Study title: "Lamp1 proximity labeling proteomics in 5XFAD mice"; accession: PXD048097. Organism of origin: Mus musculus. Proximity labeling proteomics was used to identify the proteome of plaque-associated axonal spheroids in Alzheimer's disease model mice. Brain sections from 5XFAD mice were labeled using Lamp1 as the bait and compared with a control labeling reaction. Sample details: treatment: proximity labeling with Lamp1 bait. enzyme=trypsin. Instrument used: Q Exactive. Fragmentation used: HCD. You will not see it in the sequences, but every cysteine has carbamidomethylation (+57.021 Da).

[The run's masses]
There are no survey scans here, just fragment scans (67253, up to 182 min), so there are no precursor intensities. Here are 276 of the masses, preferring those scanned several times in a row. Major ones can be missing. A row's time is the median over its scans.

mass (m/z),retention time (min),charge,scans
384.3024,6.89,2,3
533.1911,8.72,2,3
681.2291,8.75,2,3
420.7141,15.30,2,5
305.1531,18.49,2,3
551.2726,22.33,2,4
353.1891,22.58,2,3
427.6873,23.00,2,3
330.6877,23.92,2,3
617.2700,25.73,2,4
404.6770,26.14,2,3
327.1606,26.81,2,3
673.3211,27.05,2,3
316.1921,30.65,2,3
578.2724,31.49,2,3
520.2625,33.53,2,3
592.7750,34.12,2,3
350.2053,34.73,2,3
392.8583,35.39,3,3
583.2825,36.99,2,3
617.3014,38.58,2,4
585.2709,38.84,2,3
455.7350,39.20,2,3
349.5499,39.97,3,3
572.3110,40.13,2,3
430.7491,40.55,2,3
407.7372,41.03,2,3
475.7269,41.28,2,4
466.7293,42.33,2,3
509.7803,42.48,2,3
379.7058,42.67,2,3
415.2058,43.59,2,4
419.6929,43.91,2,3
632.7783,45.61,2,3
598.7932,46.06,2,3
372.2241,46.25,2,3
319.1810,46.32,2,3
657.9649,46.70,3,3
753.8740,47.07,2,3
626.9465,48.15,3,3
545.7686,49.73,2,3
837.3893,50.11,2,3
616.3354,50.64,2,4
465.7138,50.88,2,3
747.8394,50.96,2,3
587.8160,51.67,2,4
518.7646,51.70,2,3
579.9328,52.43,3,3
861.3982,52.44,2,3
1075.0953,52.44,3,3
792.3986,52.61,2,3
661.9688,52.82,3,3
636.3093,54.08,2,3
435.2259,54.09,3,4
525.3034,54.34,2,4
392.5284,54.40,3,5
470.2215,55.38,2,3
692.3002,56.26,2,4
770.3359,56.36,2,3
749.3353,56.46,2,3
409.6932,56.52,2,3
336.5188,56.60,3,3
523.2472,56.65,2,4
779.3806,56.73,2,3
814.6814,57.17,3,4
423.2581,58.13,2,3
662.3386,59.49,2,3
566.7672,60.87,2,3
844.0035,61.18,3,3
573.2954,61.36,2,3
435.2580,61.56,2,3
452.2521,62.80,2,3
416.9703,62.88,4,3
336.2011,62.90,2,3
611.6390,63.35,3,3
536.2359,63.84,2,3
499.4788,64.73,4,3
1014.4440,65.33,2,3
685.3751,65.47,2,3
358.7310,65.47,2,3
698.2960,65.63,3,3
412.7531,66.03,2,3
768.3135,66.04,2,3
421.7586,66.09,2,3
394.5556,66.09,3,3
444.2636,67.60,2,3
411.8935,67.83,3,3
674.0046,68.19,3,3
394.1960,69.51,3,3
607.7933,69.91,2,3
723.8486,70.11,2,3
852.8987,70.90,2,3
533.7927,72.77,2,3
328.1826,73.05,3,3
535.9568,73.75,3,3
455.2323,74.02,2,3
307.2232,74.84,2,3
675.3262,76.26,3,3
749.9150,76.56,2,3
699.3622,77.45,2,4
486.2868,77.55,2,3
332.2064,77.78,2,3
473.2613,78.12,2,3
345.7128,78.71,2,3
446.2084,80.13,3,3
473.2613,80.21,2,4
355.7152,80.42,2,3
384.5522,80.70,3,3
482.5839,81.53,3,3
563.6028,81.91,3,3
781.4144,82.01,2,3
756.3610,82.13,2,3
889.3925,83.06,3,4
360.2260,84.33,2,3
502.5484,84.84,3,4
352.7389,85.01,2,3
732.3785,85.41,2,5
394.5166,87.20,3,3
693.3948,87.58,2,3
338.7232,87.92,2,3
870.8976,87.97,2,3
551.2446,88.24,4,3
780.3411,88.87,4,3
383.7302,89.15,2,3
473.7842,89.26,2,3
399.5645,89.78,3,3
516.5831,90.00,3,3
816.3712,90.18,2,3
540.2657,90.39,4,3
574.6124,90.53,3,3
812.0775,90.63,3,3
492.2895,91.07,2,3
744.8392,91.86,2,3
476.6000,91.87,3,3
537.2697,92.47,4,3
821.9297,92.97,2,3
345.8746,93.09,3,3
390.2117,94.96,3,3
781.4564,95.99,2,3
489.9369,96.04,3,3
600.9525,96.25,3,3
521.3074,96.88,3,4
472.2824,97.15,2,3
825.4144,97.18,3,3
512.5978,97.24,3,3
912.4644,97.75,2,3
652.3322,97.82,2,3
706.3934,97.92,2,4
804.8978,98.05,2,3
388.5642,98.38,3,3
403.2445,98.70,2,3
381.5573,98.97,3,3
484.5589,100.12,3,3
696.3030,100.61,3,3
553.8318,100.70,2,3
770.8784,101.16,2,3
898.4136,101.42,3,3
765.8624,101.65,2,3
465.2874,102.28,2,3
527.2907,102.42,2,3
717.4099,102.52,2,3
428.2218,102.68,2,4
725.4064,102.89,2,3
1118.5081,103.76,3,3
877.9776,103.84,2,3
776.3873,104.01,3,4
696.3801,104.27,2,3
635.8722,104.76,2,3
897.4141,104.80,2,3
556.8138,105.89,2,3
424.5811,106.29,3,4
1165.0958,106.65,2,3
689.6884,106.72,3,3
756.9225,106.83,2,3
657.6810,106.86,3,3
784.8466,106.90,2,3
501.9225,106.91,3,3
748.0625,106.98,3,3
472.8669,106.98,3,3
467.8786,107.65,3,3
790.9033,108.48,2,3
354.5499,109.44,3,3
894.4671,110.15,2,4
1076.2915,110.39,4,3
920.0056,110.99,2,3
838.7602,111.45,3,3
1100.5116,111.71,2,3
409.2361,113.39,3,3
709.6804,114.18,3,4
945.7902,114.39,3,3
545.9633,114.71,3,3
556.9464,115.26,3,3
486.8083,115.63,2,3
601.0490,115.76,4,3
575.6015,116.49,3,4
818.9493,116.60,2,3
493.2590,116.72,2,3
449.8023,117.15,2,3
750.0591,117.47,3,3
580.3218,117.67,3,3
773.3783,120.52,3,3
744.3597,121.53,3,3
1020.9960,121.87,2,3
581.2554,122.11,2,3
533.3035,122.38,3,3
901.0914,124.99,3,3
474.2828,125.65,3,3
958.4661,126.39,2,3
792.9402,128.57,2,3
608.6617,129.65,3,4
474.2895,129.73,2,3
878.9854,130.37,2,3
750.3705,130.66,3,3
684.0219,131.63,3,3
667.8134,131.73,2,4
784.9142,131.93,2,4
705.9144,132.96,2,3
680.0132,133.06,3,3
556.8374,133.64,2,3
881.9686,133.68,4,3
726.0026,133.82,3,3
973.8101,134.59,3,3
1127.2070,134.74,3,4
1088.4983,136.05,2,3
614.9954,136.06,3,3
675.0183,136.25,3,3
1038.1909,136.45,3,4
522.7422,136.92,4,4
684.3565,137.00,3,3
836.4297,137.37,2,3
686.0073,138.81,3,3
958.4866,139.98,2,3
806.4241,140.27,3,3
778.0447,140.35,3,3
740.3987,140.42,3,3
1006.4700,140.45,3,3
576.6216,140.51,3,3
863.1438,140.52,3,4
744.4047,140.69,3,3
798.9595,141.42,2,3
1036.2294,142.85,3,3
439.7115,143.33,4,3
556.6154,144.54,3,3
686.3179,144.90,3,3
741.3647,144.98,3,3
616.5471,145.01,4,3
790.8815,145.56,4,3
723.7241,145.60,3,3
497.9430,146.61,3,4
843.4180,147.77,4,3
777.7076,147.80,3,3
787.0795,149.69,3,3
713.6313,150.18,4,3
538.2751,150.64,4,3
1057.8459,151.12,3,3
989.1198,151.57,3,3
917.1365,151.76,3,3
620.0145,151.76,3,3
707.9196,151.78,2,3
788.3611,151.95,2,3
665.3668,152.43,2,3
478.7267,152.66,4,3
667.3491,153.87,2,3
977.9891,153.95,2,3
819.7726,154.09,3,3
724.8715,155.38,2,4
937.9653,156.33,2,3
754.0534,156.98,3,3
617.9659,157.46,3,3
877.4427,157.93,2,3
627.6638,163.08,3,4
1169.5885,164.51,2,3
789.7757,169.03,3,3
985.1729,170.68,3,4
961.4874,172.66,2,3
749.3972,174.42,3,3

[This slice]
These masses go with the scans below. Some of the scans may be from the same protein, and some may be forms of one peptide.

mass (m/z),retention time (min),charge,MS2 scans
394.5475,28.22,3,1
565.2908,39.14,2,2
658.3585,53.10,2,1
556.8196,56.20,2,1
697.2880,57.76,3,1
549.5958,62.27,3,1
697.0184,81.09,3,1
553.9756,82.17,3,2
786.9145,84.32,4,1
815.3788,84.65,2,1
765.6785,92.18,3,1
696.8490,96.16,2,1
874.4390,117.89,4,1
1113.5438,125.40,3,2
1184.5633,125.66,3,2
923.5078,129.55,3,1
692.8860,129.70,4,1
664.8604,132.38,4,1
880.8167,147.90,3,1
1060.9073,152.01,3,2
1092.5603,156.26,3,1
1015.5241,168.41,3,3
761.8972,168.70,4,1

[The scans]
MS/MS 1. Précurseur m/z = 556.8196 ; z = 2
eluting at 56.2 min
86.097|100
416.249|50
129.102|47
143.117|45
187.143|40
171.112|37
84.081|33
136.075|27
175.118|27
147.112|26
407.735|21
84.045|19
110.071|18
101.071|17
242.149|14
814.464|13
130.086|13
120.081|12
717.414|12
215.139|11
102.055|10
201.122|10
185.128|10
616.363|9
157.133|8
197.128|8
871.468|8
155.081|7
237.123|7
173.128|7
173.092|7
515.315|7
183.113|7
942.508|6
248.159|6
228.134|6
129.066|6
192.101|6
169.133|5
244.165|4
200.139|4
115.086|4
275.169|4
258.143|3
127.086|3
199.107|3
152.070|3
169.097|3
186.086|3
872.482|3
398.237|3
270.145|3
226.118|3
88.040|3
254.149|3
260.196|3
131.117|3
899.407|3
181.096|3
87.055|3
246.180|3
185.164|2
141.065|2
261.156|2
Proposed sequence: GLAGPTTVPATK
Probability correct: 99%
Explained peaks: 84.08 -> imm. K-NH3; 86.10 -> imm. L/I; 101.07 -> internal-AG-CO; 127.09 -> internal-GP-CO; 129.07 -> internal-AG; 129.10 -> y1-H2O; 130.09 -> y1-NH3; 143.12 -> a2; 147.11 -> y1; 155.08 -> internal-GP; 157.13 -> internal-LA-CO; 169.10 -> internal-PA; 169.13 -> internal-VP-CO; 171.11 -> b2; 173.09 -> internal-AT; 173.13 -> internal-TV-CO; 181.10 -> internal-PT-H2O; 183.11 -> internal-TV-H2O; 185.13 -> internal-LA; 197.13 -> internal-VP; 199.11 -> internal-PT; 201.12 -> internal-TV; 226.12 -> internal-AGP; 242.15 -> b3; 248.16 -> y2; 270.15 -> internal-PAT; 398.24 -> y4-H2O; 407.74 -> y8²⁺; 416.25 -> y4; 515.32 -> y5; 616.36 -> y6; 717.41 -> y7; 814.46 -> y8

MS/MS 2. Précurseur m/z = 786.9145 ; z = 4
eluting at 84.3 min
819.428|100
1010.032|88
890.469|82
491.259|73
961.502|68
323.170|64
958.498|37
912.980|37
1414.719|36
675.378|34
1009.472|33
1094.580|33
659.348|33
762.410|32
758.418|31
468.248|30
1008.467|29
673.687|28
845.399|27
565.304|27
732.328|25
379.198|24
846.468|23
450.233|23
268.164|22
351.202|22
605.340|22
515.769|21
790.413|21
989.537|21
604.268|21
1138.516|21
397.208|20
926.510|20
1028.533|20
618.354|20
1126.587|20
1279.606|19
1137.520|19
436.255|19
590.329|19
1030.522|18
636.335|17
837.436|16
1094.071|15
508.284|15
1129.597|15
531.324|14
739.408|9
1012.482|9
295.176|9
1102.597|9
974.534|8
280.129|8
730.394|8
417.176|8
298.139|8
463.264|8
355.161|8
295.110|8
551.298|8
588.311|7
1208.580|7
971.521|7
Proposed sequence: EAPVAPAPGPAPAPPPGQKPAGEAVAGSGSGVLSR
Probability correct: 99%
Explained peaks: 268.16 -> internal-APV; 280.13 -> b3-H2O; 298.14 -> b3; 323.17 -> internal-PAPG; 355.16 -> internal-PAGE; 379.20 -> b4-H2O; 397.21 -> b4; 436.26 -> internal-PVAPA; 450.23 -> b5-H2O; 468.25 -> b5; 491.26 -> internal-PAPGPA; 508.28 -> internal-PPGQK; 531.32 -> y5; 565.30 -> b6; 605.34 -> internal-PPPGQK; 618.35 -> y6; 636.34 -> b7; 659.35 -> y15²⁺; 673.69 -> y22³⁺; 675.38 -> y7; 762.41 -> y8; 790.41 -> b9; 819.43 -> y9; 890.47 -> y10; 912.98 -> y20²⁺; 958.50 -> b11; 961.50 -> y21²⁺; 971.52 -> y11-H2O; 989.54 -> y11; 1010.03 -> y22²⁺; 1094.07 -> y24²⁺; 1094.58 -> y24²⁺ iso1; 1126.59 -> b13; 1129.60 -> y25²⁺; 1414.72 -> y16

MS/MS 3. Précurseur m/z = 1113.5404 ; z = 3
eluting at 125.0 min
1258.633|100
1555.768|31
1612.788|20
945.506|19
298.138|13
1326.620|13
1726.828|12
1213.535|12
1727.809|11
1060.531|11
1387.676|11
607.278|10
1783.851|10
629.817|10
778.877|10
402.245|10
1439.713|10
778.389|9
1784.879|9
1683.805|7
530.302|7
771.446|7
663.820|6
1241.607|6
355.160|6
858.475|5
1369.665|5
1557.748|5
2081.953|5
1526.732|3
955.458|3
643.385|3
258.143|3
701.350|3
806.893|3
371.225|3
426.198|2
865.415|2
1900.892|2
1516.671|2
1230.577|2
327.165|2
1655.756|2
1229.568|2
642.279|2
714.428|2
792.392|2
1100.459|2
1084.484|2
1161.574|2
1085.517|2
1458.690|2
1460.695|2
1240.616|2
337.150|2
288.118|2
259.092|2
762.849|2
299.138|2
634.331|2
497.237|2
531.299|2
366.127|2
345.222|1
Proposed sequence: LPHNATTGYEELLSEAGPAEPTDSSGALQGGLR
Probability correct: 99%
Explained peaks: 258.14 -> b5-H2O²⁺; 259.09 -> internal-EE; 288.12 -> internal-SEA; 298.14 -> internal-PAE; 345.22 -> y3; 355.16 -> internal-EAGP; 402.25 -> y4; 530.30 -> y5; 607.28 -> b11²⁺; 629.82 -> y13²⁺; 634.33 -> b6; 643.39 -> y6; 663.82 -> b12²⁺; 714.43 -> y7; 771.45 -> y8; 778.39 -> y16²⁺; 792.39 -> b8; 806.89 -> y17²⁺; 858.48 -> y9; 945.51 -> y10; 955.46 -> b9; 1060.53 -> y11; 1161.57 -> y12; 1213.54 -> b11; 1240.62 -> y13-H2O; 1241.61 -> y13-NH3; 1258.63 -> y13; 1326.62 -> b12; 1369.67 -> y14-H2O; 1387.68 -> y14; 1439.71 -> b13; 1458.69 -> y15; 1460.70 -> b29-NH3²⁺; 1526.73 -> b14; 1555.77 -> y16; 1612.79 -> y17; 1683.81 -> y18; 1726.83 -> b16; 1783.85 -> b17

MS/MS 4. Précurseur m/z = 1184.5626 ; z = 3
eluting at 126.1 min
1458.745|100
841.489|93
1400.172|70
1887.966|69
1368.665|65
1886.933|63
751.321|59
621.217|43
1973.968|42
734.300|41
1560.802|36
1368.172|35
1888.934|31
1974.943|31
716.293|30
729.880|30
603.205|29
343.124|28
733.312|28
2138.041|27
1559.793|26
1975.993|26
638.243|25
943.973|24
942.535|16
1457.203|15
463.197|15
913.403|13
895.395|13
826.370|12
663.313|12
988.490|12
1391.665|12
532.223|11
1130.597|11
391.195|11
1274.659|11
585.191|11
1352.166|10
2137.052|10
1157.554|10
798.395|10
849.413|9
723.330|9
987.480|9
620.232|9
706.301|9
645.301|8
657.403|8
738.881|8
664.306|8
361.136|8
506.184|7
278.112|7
Proposed sequence: SGSEYNLPAFM(ox)SLYSPTETPSGSSTTPSSGRPLK at M+2
Probability correct: 90%
Explained peaks: 278.11 -> internal-YN; 343.12 -> b4-H2O; 361.14 -> b4; 391.20 -> internal-YNL; 463.20 -> internal-PAFM(ox); 506.18 -> b5-H2O; 620.23 -> b6-H2O; 621.22 -> b6-NH3; 638.24 -> b6; 657.40 -> y6; 663.31 -> internal-PAFM(ox)SL; 723.33 -> a7; 729.88 -> y15²⁺; 733.31 -> b7-H2O; 734.30 -> b7-NH3; 751.32 -> b7; 841.49 -> y8; 942.54 -> y9; 943.97 -> y19²⁺; 987.48 -> y20²⁺; 1130.60 -> y11; 1274.66 -> y13; 1368.17 -> y27-CH4SO²⁺; 1368.67 -> y27-CH4SO²⁺ iso1; 1391.67 -> y27-NH3²⁺; 1400.17 -> y27²⁺; 1458.75 -> y15; 1559.79 -> y16; 1560.80 -> y16 iso1; 1886.93 -> y19; 1973.97 -> y20; 2137.05 -> y21; 2138.04 -> y21 iso1

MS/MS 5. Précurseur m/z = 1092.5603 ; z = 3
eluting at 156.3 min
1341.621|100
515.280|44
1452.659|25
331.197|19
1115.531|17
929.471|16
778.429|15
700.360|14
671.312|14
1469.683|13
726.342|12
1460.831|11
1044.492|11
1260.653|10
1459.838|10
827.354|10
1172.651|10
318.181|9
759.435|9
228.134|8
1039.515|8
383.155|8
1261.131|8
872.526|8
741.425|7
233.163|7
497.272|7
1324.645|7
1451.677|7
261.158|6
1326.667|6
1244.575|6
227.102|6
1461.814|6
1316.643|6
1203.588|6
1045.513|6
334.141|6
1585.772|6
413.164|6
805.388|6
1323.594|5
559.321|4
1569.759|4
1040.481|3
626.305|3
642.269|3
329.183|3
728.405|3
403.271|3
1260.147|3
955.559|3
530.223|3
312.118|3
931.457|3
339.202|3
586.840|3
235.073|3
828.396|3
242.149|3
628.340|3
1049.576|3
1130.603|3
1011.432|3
Proposed sequence: LFGLGASLLTQASTLM(ox)SVQPEADTQGQPSPSK
Probability correct: 90%
Explained peaks: 227.10 -> internal-PE; 228.13 -> internal-VQ; 233.16 -> a2; 235.07 -> internal-M(ox)S; 242.15 -> internal-LGA; 261.16 -> b2; 318.18 -> b3; 329.18 -> internal-LGAS; 331.20 -> y3; 334.14 -> internal-M(ox)SV; 413.16 -> internal-PEAD; 497.27 -> y5-H2O; 515.28 -> y5; 559.32 -> b6; 626.31 -> y6-NH3; 628.34 -> b7-H2O; 642.27 -> internal-PEADTQ; 671.31 -> y13²⁺; 700.36 -> y7; 726.34 -> y14-H2O²⁺; 741.43 -> b8-H2O; 759.44 -> b8; 828.40 -> y16²⁺; 872.53 -> b9; 929.47 -> y9; 955.56 -> b10-H2O; 1044.49 -> y10; 1115.53 -> y11; 1172.65 -> b12; 1244.58 -> y12; 1341.62 -> y13; 1451.68 -> y14-H2O; 1452.66 -> y14-NH3; 1469.68 -> y14

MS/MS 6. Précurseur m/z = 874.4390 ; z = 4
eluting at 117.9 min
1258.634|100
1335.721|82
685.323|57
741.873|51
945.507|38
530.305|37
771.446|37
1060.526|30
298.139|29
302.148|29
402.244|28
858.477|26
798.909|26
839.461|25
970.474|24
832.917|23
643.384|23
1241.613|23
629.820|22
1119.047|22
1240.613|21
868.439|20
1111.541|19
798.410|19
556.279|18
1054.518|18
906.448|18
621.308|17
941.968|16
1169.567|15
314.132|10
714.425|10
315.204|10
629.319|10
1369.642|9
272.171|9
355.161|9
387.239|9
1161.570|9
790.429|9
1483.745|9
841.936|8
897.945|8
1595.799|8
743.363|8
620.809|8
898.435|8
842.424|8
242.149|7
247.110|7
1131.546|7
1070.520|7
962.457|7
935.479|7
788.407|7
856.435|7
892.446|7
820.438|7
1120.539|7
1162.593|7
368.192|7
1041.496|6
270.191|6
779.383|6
Compared with scan 3, this peptide measures about 156.13 Da heavier. Shared peaks include scan 3's y7, y8, y9, y10, y11, y12, y13 and y13²⁺. Moved by the same mass, divided by the ion's charge: that scan's b11 to 1369.64 (b12 here), b12²⁺ to 741.87 (b13²⁺ here).
Proposed sequence: RLPHNATTGYEELLSEAGPAEPTDSSGALQGGLR
Probability correct: 90%
Explained peaks: 242.15 -> internal-LQ; 270.19 -> b2; 298.14 -> internal-PAE; 314.13 -> internal-PTD; 355.16 -> internal-EAGP; 402.24 -> y4; 530.31 -> y5; 556.28 -> b10²⁺; 620.81 -> b11²⁺; 621.31 -> y13-NH3²⁺; 629.82 -> y13²⁺; 643.38 -> y6; 685.32 -> b12²⁺; 714.43 -> y7; 741.87 -> b13²⁺; 771.45 -> y8; 790.43 -> b7; 798.41 -> b14²⁺; 798.91 -> b14²⁺ iso1; 832.92 -> b15-H2O²⁺; 841.94 -> b15²⁺; 842.42 -> y18²⁺; 858.48 -> y9; 897.95 -> b16-NH3²⁺; 898.44 -> y19-NH3²⁺; 906.45 -> b16²⁺; 941.97 -> b17²⁺; 945.51 -> y10; 970.47 -> b18²⁺; 1054.52 -> b20²⁺; 1060.53 -> y11; 1119.05 -> b21²⁺; 1161.57 -> y12; 1240.61 -> b11; 1241.61 -> y13-NH3; 1258.63 -> y13; 1369.64 -> b12; 1595.80 -> b14

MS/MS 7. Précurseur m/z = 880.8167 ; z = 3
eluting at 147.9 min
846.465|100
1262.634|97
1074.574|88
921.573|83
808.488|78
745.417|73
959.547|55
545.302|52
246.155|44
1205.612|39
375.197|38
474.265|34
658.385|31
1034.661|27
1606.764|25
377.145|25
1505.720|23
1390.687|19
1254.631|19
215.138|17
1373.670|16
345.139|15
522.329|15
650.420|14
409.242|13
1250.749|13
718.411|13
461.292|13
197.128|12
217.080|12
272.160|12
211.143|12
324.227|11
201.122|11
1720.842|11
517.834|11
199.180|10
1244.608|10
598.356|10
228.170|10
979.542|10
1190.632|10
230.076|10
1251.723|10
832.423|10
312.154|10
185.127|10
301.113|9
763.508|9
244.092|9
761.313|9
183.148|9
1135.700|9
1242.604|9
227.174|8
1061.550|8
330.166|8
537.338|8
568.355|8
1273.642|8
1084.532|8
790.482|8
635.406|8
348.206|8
Proposed sequence: TAVKPTPIILTDQGMDLTSLAVEAR
Probability correct: 99%
Explained peaks: 183.15 -> internal-PI-CO; 185.13 -> internal-LA; 197.13 -> internal-LT-H2O; 199.18 -> internal-II-CO; 201.12 -> internal-SL; 211.14 -> internal-PI; 215.14 -> internal-LT; 217.08 -> internal-TD; 227.17 -> internal-II; 228.17 -> internal-VK; 244.09 -> internal-DQ; 246.16 -> y2; 272.16 -> b3; 301.11 -> internal-DQG; 312.15 -> internal-LTD-H2O; 324.23 -> internal-PII; 330.17 -> internal-LTD; 345.14 -> internal-TDQ; 348.21 -> b7²⁺; 375.20 -> y3; 409.24 -> internal-PTPI; 461.29 -> b9²⁺; 474.27 -> y4; 517.83 -> b10²⁺; 522.33 -> internal-PTPII; 545.30 -> y5; 568.36 -> b11²⁺; 598.36 -> b6; 635.41 -> internal-PTPIIL; 658.39 -> y6; 718.41 -> b14²⁺; 745.42 -> y7; 790.48 -> b8-H2O; 808.49 -> b8; 846.47 -> y8; 921.57 -> b9; 959.55 -> y9; 1034.66 -> b10; 1074.57 -> y10; 1135.70 -> b11; 1205.61 -> y11; 1262.63 -> y12; 1373.67 -> y13-NH3; 1390.69 -> y13; 1505.72 -> y14; 1606.76 -> y15

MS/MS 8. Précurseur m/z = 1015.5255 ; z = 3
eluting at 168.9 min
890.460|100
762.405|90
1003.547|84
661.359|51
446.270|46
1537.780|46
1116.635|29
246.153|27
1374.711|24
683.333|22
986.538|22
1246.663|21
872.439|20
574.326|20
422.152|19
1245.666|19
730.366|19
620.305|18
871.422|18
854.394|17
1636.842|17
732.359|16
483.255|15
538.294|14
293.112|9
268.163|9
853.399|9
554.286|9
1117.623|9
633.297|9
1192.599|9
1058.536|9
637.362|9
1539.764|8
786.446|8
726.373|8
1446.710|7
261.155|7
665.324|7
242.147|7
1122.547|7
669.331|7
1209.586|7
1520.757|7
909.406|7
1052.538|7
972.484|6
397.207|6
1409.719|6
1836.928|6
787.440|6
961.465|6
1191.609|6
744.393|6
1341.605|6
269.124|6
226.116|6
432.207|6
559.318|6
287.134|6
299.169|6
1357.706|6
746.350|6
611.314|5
Proposed sequence: ASQPVAESTPAGLGAAVYEEILQTSQSIAR
Probability correct: 99%
Explained peaks: 226.12 -> internal-QP; 242.15 -> internal-LQ; 246.15 -> y2; 268.16 -> internal-PVA; 269.12 -> b3-H2O; 287.13 -> b3; 293.11 -> internal-YE; 299.17 -> internal-AGLG; 397.21 -> internal-PVAE; 422.15 -> internal-YEE; 446.27 -> y4; 483.26 -> b5; 554.29 -> b6; 574.33 -> y5; 661.36 -> y6; 665.32 -> b7-H2O; 683.33 -> b7; 744.39 -> y7-H2O; 762.41 -> y7; 853.40 -> b9-H2O; 854.39 -> b9-NH3; 871.42 -> b9; 890.46 -> y8; 1003.55 -> y9; 1116.64 -> y10; 1191.61 -> b13-H2O; 1245.67 -> y11; 1246.66 -> y11 iso1; 1357.71 -> y12-NH3; 1374.71 -> y12; 1520.76 -> y13-NH3; 1537.78 -> y13; 1636.84 -> y14

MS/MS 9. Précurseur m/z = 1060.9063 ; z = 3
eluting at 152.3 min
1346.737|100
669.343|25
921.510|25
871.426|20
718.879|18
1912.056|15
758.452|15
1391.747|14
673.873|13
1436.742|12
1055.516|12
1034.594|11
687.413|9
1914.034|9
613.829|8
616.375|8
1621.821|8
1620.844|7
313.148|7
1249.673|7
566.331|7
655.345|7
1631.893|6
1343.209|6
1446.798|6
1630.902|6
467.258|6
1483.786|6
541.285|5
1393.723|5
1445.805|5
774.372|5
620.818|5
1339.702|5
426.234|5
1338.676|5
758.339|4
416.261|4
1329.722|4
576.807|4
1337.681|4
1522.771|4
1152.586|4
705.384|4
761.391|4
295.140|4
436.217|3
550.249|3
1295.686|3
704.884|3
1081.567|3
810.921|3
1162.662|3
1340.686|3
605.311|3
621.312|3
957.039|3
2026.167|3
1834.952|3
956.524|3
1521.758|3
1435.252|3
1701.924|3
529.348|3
Proposed sequence: TLPSPPPEEAHLPLAGQVPSQLYAASLLQR
Probability correct: 99%
Explained peaks: 295.14 -> internal-PSQ-H2O; 313.15 -> internal-PSQ; 416.26 -> y3; 426.23 -> internal-PSQL; 467.26 -> internal-PLAGQ; 529.35 -> y4; 550.25 -> internal-PPPEE; 566.33 -> internal-PLAGQV; 616.38 -> y5; 673.87 -> y12²⁺; 687.41 -> y6; 758.45 -> y7; 921.51 -> y8; 956.52 -> y18²⁺; 1034.59 -> y9; 1162.66 -> y10; 1249.67 -> y11; 1329.72 -> y12-NH3; 1343.21 -> y25²⁺; 1346.74 -> y12; 1391.75 -> y26²⁺; 1435.25 -> y27²⁺; 1445.81 -> y13; 1446.80 -> y13 iso1; 1483.79 -> y28²⁺; 1630.90 -> y15; 1631.89 -> y15 iso1; 1701.92 -> y16; 1834.95 -> b18; 1912.06 -> y18

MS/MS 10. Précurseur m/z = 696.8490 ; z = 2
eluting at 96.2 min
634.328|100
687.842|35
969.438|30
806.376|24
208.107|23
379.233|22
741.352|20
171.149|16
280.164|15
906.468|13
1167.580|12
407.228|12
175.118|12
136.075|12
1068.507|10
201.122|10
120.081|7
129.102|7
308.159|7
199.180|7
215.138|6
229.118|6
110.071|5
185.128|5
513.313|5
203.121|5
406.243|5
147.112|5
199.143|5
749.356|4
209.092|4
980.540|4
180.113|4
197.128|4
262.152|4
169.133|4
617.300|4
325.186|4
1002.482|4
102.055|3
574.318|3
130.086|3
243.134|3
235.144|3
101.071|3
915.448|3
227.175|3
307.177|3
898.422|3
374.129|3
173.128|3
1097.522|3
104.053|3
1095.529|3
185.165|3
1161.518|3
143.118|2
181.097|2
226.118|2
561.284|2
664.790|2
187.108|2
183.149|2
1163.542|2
Proposed sequence: QPVVYGDPFQSR
Probability correct: 99%
Explained peaks: 101.07 -> a1; 120.08 -> imm. F; 136.08 -> imm. Y; 169.13 -> internal-PV-CO; 171.15 -> internal-VV-CO; 175.12 -> y1; 197.13 -> internal-PV; 199.14 -> internal-VV; 208.11 -> b2-H2O; 209.09 -> b2-NH3; 226.12 -> b2; 262.15 -> y2; 307.18 -> b3-H2O; 308.16 -> b3-NH3; 325.19 -> b3; 406.24 -> b4-H2O; 407.23 -> b4-NH3; 617.30 -> y5-NH3; 634.33 -> y5; 687.84 -> prec-H2O²⁺; 741.35 -> b7-H2O; 749.36 -> y6; 806.38 -> y7; 969.44 -> y8; 1068.51 -> y9; 1167.58 -> y10

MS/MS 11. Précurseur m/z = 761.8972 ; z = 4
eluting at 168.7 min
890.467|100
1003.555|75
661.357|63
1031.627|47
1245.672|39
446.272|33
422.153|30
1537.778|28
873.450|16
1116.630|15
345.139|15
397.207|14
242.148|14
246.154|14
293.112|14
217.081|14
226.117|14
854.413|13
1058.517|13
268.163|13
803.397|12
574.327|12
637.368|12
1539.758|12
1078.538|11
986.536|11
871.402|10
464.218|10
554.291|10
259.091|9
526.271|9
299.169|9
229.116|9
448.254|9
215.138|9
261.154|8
The same neutral mass as scan 8, at another charge and at about the same time. Shared peaks include that scan's y4, y5, y6, y8, y9, y10, y11 and y13.
Proposed sequence: ASQPVAESTPAGLGAAVYEEILQTSQSIAR
Probability correct: 90%
Explained peaks: 217.08 -> internal-ES; 226.12 -> internal-QP; 242.15 -> internal-LQ; 246.15 -> y2; 259.09 -> internal-EE; 268.16 -> internal-PVA; 293.11 -> internal-YE; 299.17 -> internal-AGLG; 397.21 -> internal-PVAE; 422.15 -> internal-YEE; 446.27 -> y4; 554.29 -> b6; 574.33 -> y5; 661.36 -> y6; 871.40 -> b9; 873.45 -> y8-NH3; 890.47 -> y8; 986.54 -> y9-NH3; 1003.56 -> y9; 1116.63 -> y10; 1245.67 -> y11; 1537.78 -> y13

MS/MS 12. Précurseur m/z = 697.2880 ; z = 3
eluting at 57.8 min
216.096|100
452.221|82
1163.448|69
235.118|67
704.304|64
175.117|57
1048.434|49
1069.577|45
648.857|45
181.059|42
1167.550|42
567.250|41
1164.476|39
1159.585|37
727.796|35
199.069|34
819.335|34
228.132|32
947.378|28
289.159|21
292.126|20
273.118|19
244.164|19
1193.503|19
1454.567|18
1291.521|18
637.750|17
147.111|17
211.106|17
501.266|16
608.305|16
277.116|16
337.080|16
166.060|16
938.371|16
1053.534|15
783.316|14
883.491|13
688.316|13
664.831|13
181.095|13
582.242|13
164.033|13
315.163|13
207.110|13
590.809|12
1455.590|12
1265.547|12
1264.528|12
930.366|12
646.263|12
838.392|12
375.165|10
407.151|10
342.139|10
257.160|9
Proposed sequence: SQGSFEYQDTQDHDYGGR
Probability correct: 99%
Explained peaks: 175.12 -> y1; 199.07 -> b2-NH3; 216.10 -> b2; 273.12 -> b3; 277.12 -> internal-FE; 289.16 -> y3; 292.13 -> internal-YQ; 342.14 -> b4-H2O; 407.15 -> internal-YQD; 452.22 -> y4; 567.25 -> y5; 582.24 -> y10²⁺; 637.75 -> y11-NH3²⁺; 646.26 -> y11²⁺; 704.30 -> y6; 727.80 -> y12²⁺; 783.32 -> y13-H2O²⁺; 819.34 -> y7; 930.37 -> y8-NH3; 947.38 -> y8; 1048.43 -> y9; 1163.45 -> y10; 1291.52 -> y11; 1454.57 -> y12

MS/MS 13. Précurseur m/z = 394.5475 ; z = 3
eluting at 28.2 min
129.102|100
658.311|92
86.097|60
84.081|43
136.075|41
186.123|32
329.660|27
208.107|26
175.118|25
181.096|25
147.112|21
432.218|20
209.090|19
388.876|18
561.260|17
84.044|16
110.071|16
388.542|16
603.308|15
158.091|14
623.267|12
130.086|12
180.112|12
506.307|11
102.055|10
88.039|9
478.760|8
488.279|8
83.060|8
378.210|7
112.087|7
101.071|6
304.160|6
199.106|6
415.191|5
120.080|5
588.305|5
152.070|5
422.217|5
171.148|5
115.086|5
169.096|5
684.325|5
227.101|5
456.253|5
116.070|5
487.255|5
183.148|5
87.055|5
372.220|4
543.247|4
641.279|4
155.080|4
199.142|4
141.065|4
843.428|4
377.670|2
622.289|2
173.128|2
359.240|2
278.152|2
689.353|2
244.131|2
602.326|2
Proposed sequence: QPLGKPEQER
Probability correct: 99%
Explained peaks: 84.04 -> imm. E-H2O; 84.08 -> imm. K-NH3; 86.10 -> imm. L/I; 101.07 -> a1; 102.06 -> imm. E; 112.09 -> imm. R-NH3; 158.09 -> y1-NH3; 175.12 -> y1; 186.12 -> internal-GK; 199.11 -> internal-PE-CO; 208.11 -> b2-H2O; 209.09 -> b2-NH3; 227.10 -> internal-PE; 304.16 -> y2; 329.66 -> y5²⁺; 378.21 -> b4-H2O; 388.54 -> prec-H2O³⁺; 388.88 -> prec-H2O³⁺ iso1; 415.19 -> y3-NH3; 422.22 -> y7²⁺; 432.22 -> y3; 478.76 -> y8²⁺; 506.31 -> b5-H2O; 543.25 -> y4-H2O; 561.26 -> y4; 641.28 -> y5-NH3; 658.31 -> y5; 843.43 -> y7

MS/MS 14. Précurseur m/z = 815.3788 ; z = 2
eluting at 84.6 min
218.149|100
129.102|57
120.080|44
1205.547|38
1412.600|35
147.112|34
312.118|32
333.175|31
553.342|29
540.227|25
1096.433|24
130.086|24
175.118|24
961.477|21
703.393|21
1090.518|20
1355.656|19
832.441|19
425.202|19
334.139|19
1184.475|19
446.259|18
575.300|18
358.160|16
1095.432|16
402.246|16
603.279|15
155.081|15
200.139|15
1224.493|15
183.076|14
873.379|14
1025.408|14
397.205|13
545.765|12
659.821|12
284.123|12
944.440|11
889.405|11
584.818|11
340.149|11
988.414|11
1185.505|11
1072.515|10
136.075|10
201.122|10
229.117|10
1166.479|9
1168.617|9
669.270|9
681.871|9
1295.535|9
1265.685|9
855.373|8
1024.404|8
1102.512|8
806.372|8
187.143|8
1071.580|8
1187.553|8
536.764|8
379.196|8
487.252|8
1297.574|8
Proposed sequence: (pyro)-QAELDEEEKEIDAK
Probability correct: 99%
Explained peaks: 129.10 -> y1-H2O; 130.09 -> y1-NH3; 147.11 -> y1; 155.08 -> a2; 183.08 -> b2; 200.14 -> y2-H2O; 201.12 -> y2-NH3; 218.15 -> y2; 229.12 -> internal-LD; 284.12 -> a3; 312.12 -> b3; 333.18 -> y3; 340.15 -> internal-ELD-H2O; 358.16 -> internal-ELD; 397.21 -> a4; 425.20 -> b4; 446.26 -> y4; 536.76 -> y9-H2O²⁺; 540.23 -> b5; 545.77 -> y9²⁺; 575.30 -> y5; 603.28 -> y10²⁺; 659.82 -> y11²⁺; 669.27 -> b6; 703.39 -> y6; 806.37 -> prec-H2O²⁺; 832.44 -> y7; 961.48 -> y8; 1072.52 -> y9-H2O; 1090.52 -> y9; 1166.48 -> b10-H2O; 1205.55 -> y10; 1297.57 -> b11; 1412.60 -> b12
Likely interfering peptide: QM(ox)PGVNVTWDGEGPK/2 at m/z 815.88, with 487.25 -> y5; 889.41 -> y8; 1102.51 -> y10; 1355.66 -> y13

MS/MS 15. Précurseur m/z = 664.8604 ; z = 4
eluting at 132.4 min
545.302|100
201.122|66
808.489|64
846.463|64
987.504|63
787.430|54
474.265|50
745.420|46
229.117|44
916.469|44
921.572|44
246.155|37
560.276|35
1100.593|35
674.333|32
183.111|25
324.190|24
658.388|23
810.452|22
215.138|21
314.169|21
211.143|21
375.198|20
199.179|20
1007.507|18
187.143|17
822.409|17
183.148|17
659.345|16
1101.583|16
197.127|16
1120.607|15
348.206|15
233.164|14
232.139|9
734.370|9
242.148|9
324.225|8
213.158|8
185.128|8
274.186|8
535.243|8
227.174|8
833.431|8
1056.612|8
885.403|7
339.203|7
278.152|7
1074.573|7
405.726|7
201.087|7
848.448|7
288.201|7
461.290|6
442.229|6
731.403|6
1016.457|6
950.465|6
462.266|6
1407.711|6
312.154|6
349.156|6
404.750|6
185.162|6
Relative to scan 7, this peptide measures about 15.98 Da heavier. Recurring here: scan 7's y2, y3, y4, y5, y6, y7, y8 and y10.
Proposed sequence: TAVKPTPIILTDQGM(ox)DLTSLAVEAR
Probability correct: 90%
Explained peaks: 246.16 -> y2; 324.23 -> internal-PII; 339.20 -> b7-H2O²⁺; 348.21 -> b7²⁺; 375.20 -> y3; 404.75 -> b8²⁺; 461.29 -> b9²⁺; 474.27 -> y4; 545.30 -> y5; 658.39 -> y6; 745.42 -> y7; 808.49 -> b8; 846.46 -> y8; 921.57 -> b9; 1074.57 -> y10
Likely interfering peptide: EVLAELEALEGR/2 at m/z 664.86, with 229.12 -> b2; 232.14 -> y2; 787.43 -> y7; 916.47 -> y8; 987.50 -> y9; 1100.59 -> y10

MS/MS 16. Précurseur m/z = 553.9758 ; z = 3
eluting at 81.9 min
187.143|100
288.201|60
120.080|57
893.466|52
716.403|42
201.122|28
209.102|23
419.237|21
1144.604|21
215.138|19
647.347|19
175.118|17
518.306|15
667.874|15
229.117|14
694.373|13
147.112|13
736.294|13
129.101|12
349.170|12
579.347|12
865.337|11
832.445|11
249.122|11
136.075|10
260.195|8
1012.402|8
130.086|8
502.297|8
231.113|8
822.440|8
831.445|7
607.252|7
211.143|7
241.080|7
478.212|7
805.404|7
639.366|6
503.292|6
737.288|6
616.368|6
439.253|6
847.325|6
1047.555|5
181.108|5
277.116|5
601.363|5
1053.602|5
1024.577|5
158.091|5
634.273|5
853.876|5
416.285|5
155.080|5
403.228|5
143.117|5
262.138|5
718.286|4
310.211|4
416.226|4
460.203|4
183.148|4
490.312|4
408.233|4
Proposed sequence: VEPGPRPPGTAVVDLR
Probability correct: 99%
Explained peaks: 158.09 -> y1-NH3; 175.12 -> y1; 201.12 -> a2; 229.12 -> b2; 288.20 -> y2; 403.23 -> y3; 408.23 -> internal-PGPR; 502.30 -> y4; 601.36 -> y5; 639.37 -> y12²⁺; 667.87 -> y13²⁺; 716.40 -> y14²⁺; 1024.58 -> y10
Likely interfering peptide: HAPLVEFEEEESDK/3 at m/z 553.59, with 147.11 -> y1; 209.10 -> b2; 262.14 -> y2; 349.17 -> y3; 419.24 -> b4; 478.21 -> y4; 518.31 -> b5; 607.25 -> y5; 647.35 -> b6; 736.29 -> y6; 865.34 -> y7; 1012.40 -> y8

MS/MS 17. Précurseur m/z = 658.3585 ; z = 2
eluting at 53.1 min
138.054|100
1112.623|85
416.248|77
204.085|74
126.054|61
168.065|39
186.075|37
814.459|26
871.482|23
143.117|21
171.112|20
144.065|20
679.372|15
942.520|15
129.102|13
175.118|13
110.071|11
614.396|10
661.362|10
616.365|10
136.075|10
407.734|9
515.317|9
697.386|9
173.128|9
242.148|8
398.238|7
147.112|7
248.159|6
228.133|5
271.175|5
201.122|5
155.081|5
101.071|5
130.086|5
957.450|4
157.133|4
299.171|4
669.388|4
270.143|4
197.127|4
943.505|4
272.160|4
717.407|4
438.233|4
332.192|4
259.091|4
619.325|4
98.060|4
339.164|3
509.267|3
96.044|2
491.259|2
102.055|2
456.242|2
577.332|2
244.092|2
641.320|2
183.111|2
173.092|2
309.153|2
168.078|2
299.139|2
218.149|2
Proposed sequence: GLAGPTTVPATK, carrying O-linked sugar of composition HexNAc1 (+203.079 Da) at an undetermined site
Probability correct: 90%
Explained peaks: 129.10 -> y1-H2O; 130.09 -> y1-NH3; 138.05 -> HexNAc fragment; 143.12 -> a2; 144.07 -> HexNAc fragment; 147.11 -> y1; 155.08 -> internal-GP; 168.07 -> HexNAc-2H2O; 171.11 -> b2; 173.09 -> internal-AT; 173.13 -> internal-TV-CO; 183.11 -> internal-TV-H2O; 186.08 -> HexNAc-H2O; 197.13 -> internal-VP; 201.12 -> internal-TV; 204.09 -> HexNAc; 242.15 -> b3; 248.16 -> y2; 270.14 -> internal-PAT; 271.18 -> a4; 299.17 -> b4; 398.24 -> y4-H2O; 407.73 -> y8²⁺; 416.25 -> y4; 515.32 -> y5; 616.37 -> y6; 669.39 -> a8; 679.37 -> b8-H2O; 697.39 -> b8; 717.41 -> y7; 814.46 -> y8; 871.48 -> y9; 942.52 -> y10; 1112.62 -> Y0

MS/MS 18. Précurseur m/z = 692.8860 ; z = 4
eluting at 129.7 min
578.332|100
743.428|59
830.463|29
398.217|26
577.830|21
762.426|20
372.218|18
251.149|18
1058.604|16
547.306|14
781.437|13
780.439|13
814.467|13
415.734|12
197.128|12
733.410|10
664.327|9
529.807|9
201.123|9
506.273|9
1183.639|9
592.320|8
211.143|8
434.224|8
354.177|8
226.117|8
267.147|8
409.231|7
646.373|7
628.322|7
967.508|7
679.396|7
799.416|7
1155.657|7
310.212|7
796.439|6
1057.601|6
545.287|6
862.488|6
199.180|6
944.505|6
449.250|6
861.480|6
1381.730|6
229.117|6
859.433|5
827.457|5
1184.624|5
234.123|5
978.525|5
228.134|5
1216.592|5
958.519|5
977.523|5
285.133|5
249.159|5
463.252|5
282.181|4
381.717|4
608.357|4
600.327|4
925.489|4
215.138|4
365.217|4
Proposed sequence: LLEGSLGEPAPLPLPTPQQPPAGVPHR
Probability correct: 90%
Explained peaks: 199.18 -> a2; 409.23 -> y3; 415.73 -> y8²⁺; 592.32 -> y11²⁺; 733.41 -> y7; 796.44 -> y15²⁺; 799.42 -> b8; 830.46 -> y8; 958.52 -> y9; 967.51 -> b10; 1183.64 -> y11; 1381.73 -> y13

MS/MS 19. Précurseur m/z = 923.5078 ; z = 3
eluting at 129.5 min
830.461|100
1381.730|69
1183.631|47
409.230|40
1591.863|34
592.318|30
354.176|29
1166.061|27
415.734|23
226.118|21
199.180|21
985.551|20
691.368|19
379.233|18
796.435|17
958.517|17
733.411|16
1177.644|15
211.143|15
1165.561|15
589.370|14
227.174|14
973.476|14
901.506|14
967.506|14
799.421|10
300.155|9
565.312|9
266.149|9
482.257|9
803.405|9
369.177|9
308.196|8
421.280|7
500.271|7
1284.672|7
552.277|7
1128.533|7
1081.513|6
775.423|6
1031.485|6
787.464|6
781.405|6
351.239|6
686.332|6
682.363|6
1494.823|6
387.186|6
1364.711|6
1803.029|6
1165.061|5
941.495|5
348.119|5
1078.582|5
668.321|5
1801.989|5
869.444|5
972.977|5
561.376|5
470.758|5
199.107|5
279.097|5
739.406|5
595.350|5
Same neutral mass as scan 18, in a different charge state and at about the same time. Shared peaks include that scan's y7, y8, y8²⁺, y9, y11, y11²⁺, y13 and y15²⁺.
Proposed sequence: LLEGSLGEPAPLPLPTPQQPPAGVPHR
Probability correct: 99%
Explained peaks: 199.11 -> internal-PT; 199.18 -> a2; 211.14 -> internal-PL; 226.12 -> internal-PQ; 227.17 -> b2; 266.15 -> internal-PAP; 300.16 -> internal-LEG; 308.20 -> internal-PLP; 354.18 -> internal-PQQ; 379.23 -> internal-PAPL; 387.19 -> internal-LEGS; 409.23 -> y3; 415.73 -> y8²⁺; 421.28 -> internal-PLPL; 482.26 -> b5-H2O; 500.27 -> b5; 552.28 -> internal-PTPQQ; 589.37 -> internal-PAPLPL; 592.32 -> y11²⁺; 595.35 -> b6-H2O; 682.36 -> y13-H2O²⁺; 691.37 -> y13²⁺; 733.41 -> y7; 781.41 -> b8-H2O; 796.44 -> y15²⁺; 799.42 -> b8; 830.46 -> y8; 901.51 -> y17²⁺; 941.50 -> y9-NH3; 958.52 -> y9; 967.51 -> b10; 985.55 -> y19²⁺; 1078.58 -> y21²⁺; 1177.64 -> b12; 1183.63 -> y11; 1284.67 -> y12; 1364.71 -> y13-NH3; 1381.73 -> y13; 1494.82 -> y14; 1591.86 -> y15; 1801.99 -> y17

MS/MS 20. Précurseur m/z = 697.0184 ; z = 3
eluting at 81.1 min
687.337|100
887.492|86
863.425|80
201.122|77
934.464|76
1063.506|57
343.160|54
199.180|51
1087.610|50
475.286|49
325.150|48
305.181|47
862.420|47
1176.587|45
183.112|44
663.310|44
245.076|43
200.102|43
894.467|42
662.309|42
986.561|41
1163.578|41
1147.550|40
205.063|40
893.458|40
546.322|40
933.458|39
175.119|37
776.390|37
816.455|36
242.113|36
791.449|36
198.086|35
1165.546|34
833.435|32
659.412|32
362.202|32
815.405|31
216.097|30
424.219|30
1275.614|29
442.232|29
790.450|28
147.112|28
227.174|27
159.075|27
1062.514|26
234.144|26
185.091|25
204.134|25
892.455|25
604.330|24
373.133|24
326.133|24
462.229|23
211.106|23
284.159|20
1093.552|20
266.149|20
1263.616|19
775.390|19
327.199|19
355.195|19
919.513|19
Proposed sequence: SATTVPSGLGAGEQTQEGLTGK
Probability correct: 90%
Explained peaks: 147.11 -> y1; 159.08 -> b2; 201.12 -> y4-NH3²⁺; 204.13 -> y2; 242.11 -> b3-H2O; 266.15 -> internal-VPS-H2O; 284.16 -> internal-VPS; 305.18 -> y3; 343.16 -> b4-H2O; 355.20 -> internal-PSGL; 442.23 -> b5-H2O; 475.29 -> y5; 604.33 -> y6; 815.41 -> y17²⁺; 833.44 -> y8; 1147.55 -> y11; 1275.61 -> y13
Likely interfering peptide: QSLEASLAETEGR/2 at m/z 695.85, with 175.12 -> y1; 216.10 -> b2; 462.23 -> y4; 662.31 -> y6; 775.39 -> y7; 862.42 -> y8; 933.46 -> y9

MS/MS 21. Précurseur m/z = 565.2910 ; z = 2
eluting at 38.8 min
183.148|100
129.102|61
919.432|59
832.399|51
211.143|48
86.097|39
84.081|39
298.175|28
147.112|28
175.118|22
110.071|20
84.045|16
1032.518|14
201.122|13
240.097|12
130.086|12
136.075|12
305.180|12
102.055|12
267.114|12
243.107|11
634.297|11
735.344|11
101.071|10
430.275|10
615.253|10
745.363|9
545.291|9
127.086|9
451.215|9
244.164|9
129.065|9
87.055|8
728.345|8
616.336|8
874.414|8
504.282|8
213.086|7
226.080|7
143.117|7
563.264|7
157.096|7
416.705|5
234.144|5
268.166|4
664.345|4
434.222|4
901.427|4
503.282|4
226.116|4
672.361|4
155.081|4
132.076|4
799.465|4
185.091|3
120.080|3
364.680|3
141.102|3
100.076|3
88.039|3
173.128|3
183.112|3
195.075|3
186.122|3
Proposed sequence: PLSPTAEESAK
Probability correct: 99%
Explained peaks: 84.05 -> imm. E-H2O; 84.08 -> imm. K-NH3; 86.10 -> imm. L/I; 102.06 -> imm. E; 129.10 -> y1-H2O; 130.09 -> y1-NH3; 147.11 -> y1; 157.10 -> internal-SP-CO; 183.15 -> a2; 185.09 -> internal-SP; 201.12 -> y2-NH3; 211.14 -> b2; 298.18 -> b3; 305.18 -> y3; 416.71 -> y8²⁺; 434.22 -> y4; 451.22 -> y9-H2O²⁺; 563.26 -> y5; 634.30 -> y6; 735.34 -> y7; 832.40 -> y8; 901.43 -> y9-H2O; 919.43 -> y9; 1032.52 -> y10

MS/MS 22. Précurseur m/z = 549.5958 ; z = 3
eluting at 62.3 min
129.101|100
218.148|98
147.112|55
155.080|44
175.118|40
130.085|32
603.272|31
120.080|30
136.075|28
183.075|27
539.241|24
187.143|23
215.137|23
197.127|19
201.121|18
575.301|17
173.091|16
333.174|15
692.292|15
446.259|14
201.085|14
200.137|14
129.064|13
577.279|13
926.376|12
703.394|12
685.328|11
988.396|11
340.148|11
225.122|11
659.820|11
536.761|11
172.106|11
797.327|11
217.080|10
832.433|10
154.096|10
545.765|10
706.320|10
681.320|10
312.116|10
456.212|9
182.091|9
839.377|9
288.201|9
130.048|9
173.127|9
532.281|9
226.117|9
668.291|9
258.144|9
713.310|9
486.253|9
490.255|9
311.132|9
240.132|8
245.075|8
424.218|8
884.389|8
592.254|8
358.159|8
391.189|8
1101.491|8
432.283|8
Against scan 14, this peptide measures about 17.02 Da heavier. Recurring here: scan 14's y3, y4, y5, y6, y7, y9²⁺, y10²⁺ and y11²⁺.
Proposed sequence: QAELDEEEKEIDAK
Probability correct: 99%
Explained peaks: 129.10 -> y1-H2O; 130.09 -> y1-NH3; 147.11 -> y1; 172.11 -> a2; 173.09 -> internal-AE-CO; 182.09 -> b2-H2O; 183.08 -> b2-NH3; 200.14 -> y2-H2O; 201.09 -> internal-AE; 201.12 -> y2-NH3; 217.08 -> internal-DE-CO; 218.15 -> y2; 240.13 -> internal-EK-H2O; 245.08 -> internal-DE; 258.14 -> internal-EK; 311.13 -> b3-H2O; 312.12 -> b3-NH3; 333.17 -> y3; 340.15 -> internal-ELD-H2O; 358.16 -> internal-ELD; 424.22 -> b4-H2O; 446.26 -> y4; 486.25 -> internal-KEID; 536.76 -> y9-H2O²⁺; 539.24 -> b5-H2O; 545.77 -> y9²⁺; 575.30 -> y5; 592.25 -> b10-H2O²⁺; 603.27 -> y10²⁺; 659.82 -> y11²⁺; 668.29 -> b6-H2O; 703.39 -> y6; 706.32 -> b12-H2O²⁺; 797.33 -> b7-H2O; 832.43 -> y7; 926.38 -> b8-H2O

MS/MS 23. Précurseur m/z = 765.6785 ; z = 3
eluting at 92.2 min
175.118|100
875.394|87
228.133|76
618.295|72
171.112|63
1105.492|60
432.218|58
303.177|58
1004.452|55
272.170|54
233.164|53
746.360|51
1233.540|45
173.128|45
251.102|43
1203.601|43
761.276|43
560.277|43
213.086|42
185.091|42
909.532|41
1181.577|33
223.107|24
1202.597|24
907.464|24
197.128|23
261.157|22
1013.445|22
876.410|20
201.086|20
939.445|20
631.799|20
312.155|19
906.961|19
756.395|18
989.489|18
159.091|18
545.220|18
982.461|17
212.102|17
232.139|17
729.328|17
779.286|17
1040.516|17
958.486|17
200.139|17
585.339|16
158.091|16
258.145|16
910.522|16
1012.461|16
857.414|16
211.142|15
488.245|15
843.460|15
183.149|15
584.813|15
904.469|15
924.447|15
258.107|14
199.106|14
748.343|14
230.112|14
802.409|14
Proposed sequence: GLPSSASDM(ox)SLQTEEQWEAGR
Probability correct: 99%
Explained peaks: 158.09 -> y1-NH3; 159.09 -> imm. W; 171.11 -> b2; 175.12 -> y1; 232.14 -> y2; 258.11 -> internal-EAG; 303.18 -> y3; 432.22 -> y4; 545.22 -> internal-PSSASD; 618.30 -> y5; 729.33 -> y6-NH3; 746.36 -> y6; 875.39 -> y7; 1004.45 -> y8; 1105.49 -> y9; 1233.54 -> y10

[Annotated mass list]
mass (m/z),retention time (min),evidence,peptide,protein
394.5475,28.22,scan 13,QPLGKPEQER,Bsn
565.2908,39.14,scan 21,PLSPTAEESAK,Bsn
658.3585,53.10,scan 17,GLAGPTTVPATK with O-linked sugar of composition HexNAc1 (+203.079 Da) (unlocalised),Bsn
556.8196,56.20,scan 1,GLAGPTTVPATK,Bsn
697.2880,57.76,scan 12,SQGSFEYQDTQDHDYGGR,Bsn
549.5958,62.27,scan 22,QAELDEEEKEIDAK,Bsn (or a close relative)
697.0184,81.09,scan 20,SATTVPSGLGAGEQTQEGLTGK,Bsn
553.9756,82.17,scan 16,VEPGPRPPGTAVVDLR,Bsn
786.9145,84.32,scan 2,EAPVAPAPGPAPAPPPGQKPAGEAVAGSGSGVLSR,Bsn
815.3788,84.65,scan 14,(pyro)-QAELDEEEKEIDAK,Bsn (or a close relative)
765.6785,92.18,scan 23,GLPSSASDM(ox)SLQTEEQWEAGR,Bsn
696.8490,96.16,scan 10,QPVVYGDPFQSR,Bsn
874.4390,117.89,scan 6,RLPHNATTGYEELLSEAGPAEPTDSSGALQGGLR,Bsn
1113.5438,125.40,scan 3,LPHNATTGYEELLSEAGPAEPTDSSGALQGGLR,Bsn
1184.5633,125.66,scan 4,SGSEYNLPAFM(ox)SLYSPTETPSGSSTTPSSGRPLK at M+2,Bsn
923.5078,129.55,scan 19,LLEGSLGEPAPLPLPTPQQPPAGVPHR,Bsn
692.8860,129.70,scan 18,LLEGSLGEPAPLPLPTPQQPPAGVPHR,Bsn
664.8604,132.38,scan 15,TAVKPTPIILTDQGM(ox)DLTSLAVEAR,Bsn
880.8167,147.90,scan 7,TAVKPTPIILTDQGMDLTSLAVEAR,Bsn
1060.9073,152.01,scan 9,TLPSPPPEEAHLPLAGQVPSQLYAASLLQR,Bsn
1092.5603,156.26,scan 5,LFGLGASLLTQASTLM(ox)SVQPEADTQGQPSPSK,Bsn
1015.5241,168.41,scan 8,ASQPVAESTPAGLGAAVYEEILQTSQSIAR,Bsn
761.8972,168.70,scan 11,ASQPVAESTPAGLGAAVYEEILQTSQSIAR,Bsn

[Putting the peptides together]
- Scans 1, 2, 3, 4, 5, 6, 7, 8, 9, 10, 11, 12, 13, 14, 15, 16, 17, 18, 19, 20, 21, 22 and 23: 18 peptides of Protein bassoon (Bsn, O88737). These scans cover residues 253-262, 326-379, 519-545, 906-939, 1159-1192, 1233-1280, 1657-1697, 1752-1763, 2325-2359, 2538-2558, 2864-2874, 2905-2946 and 2971-2984 of its 3942 residues. 1 of the peptides could also come from a close relative.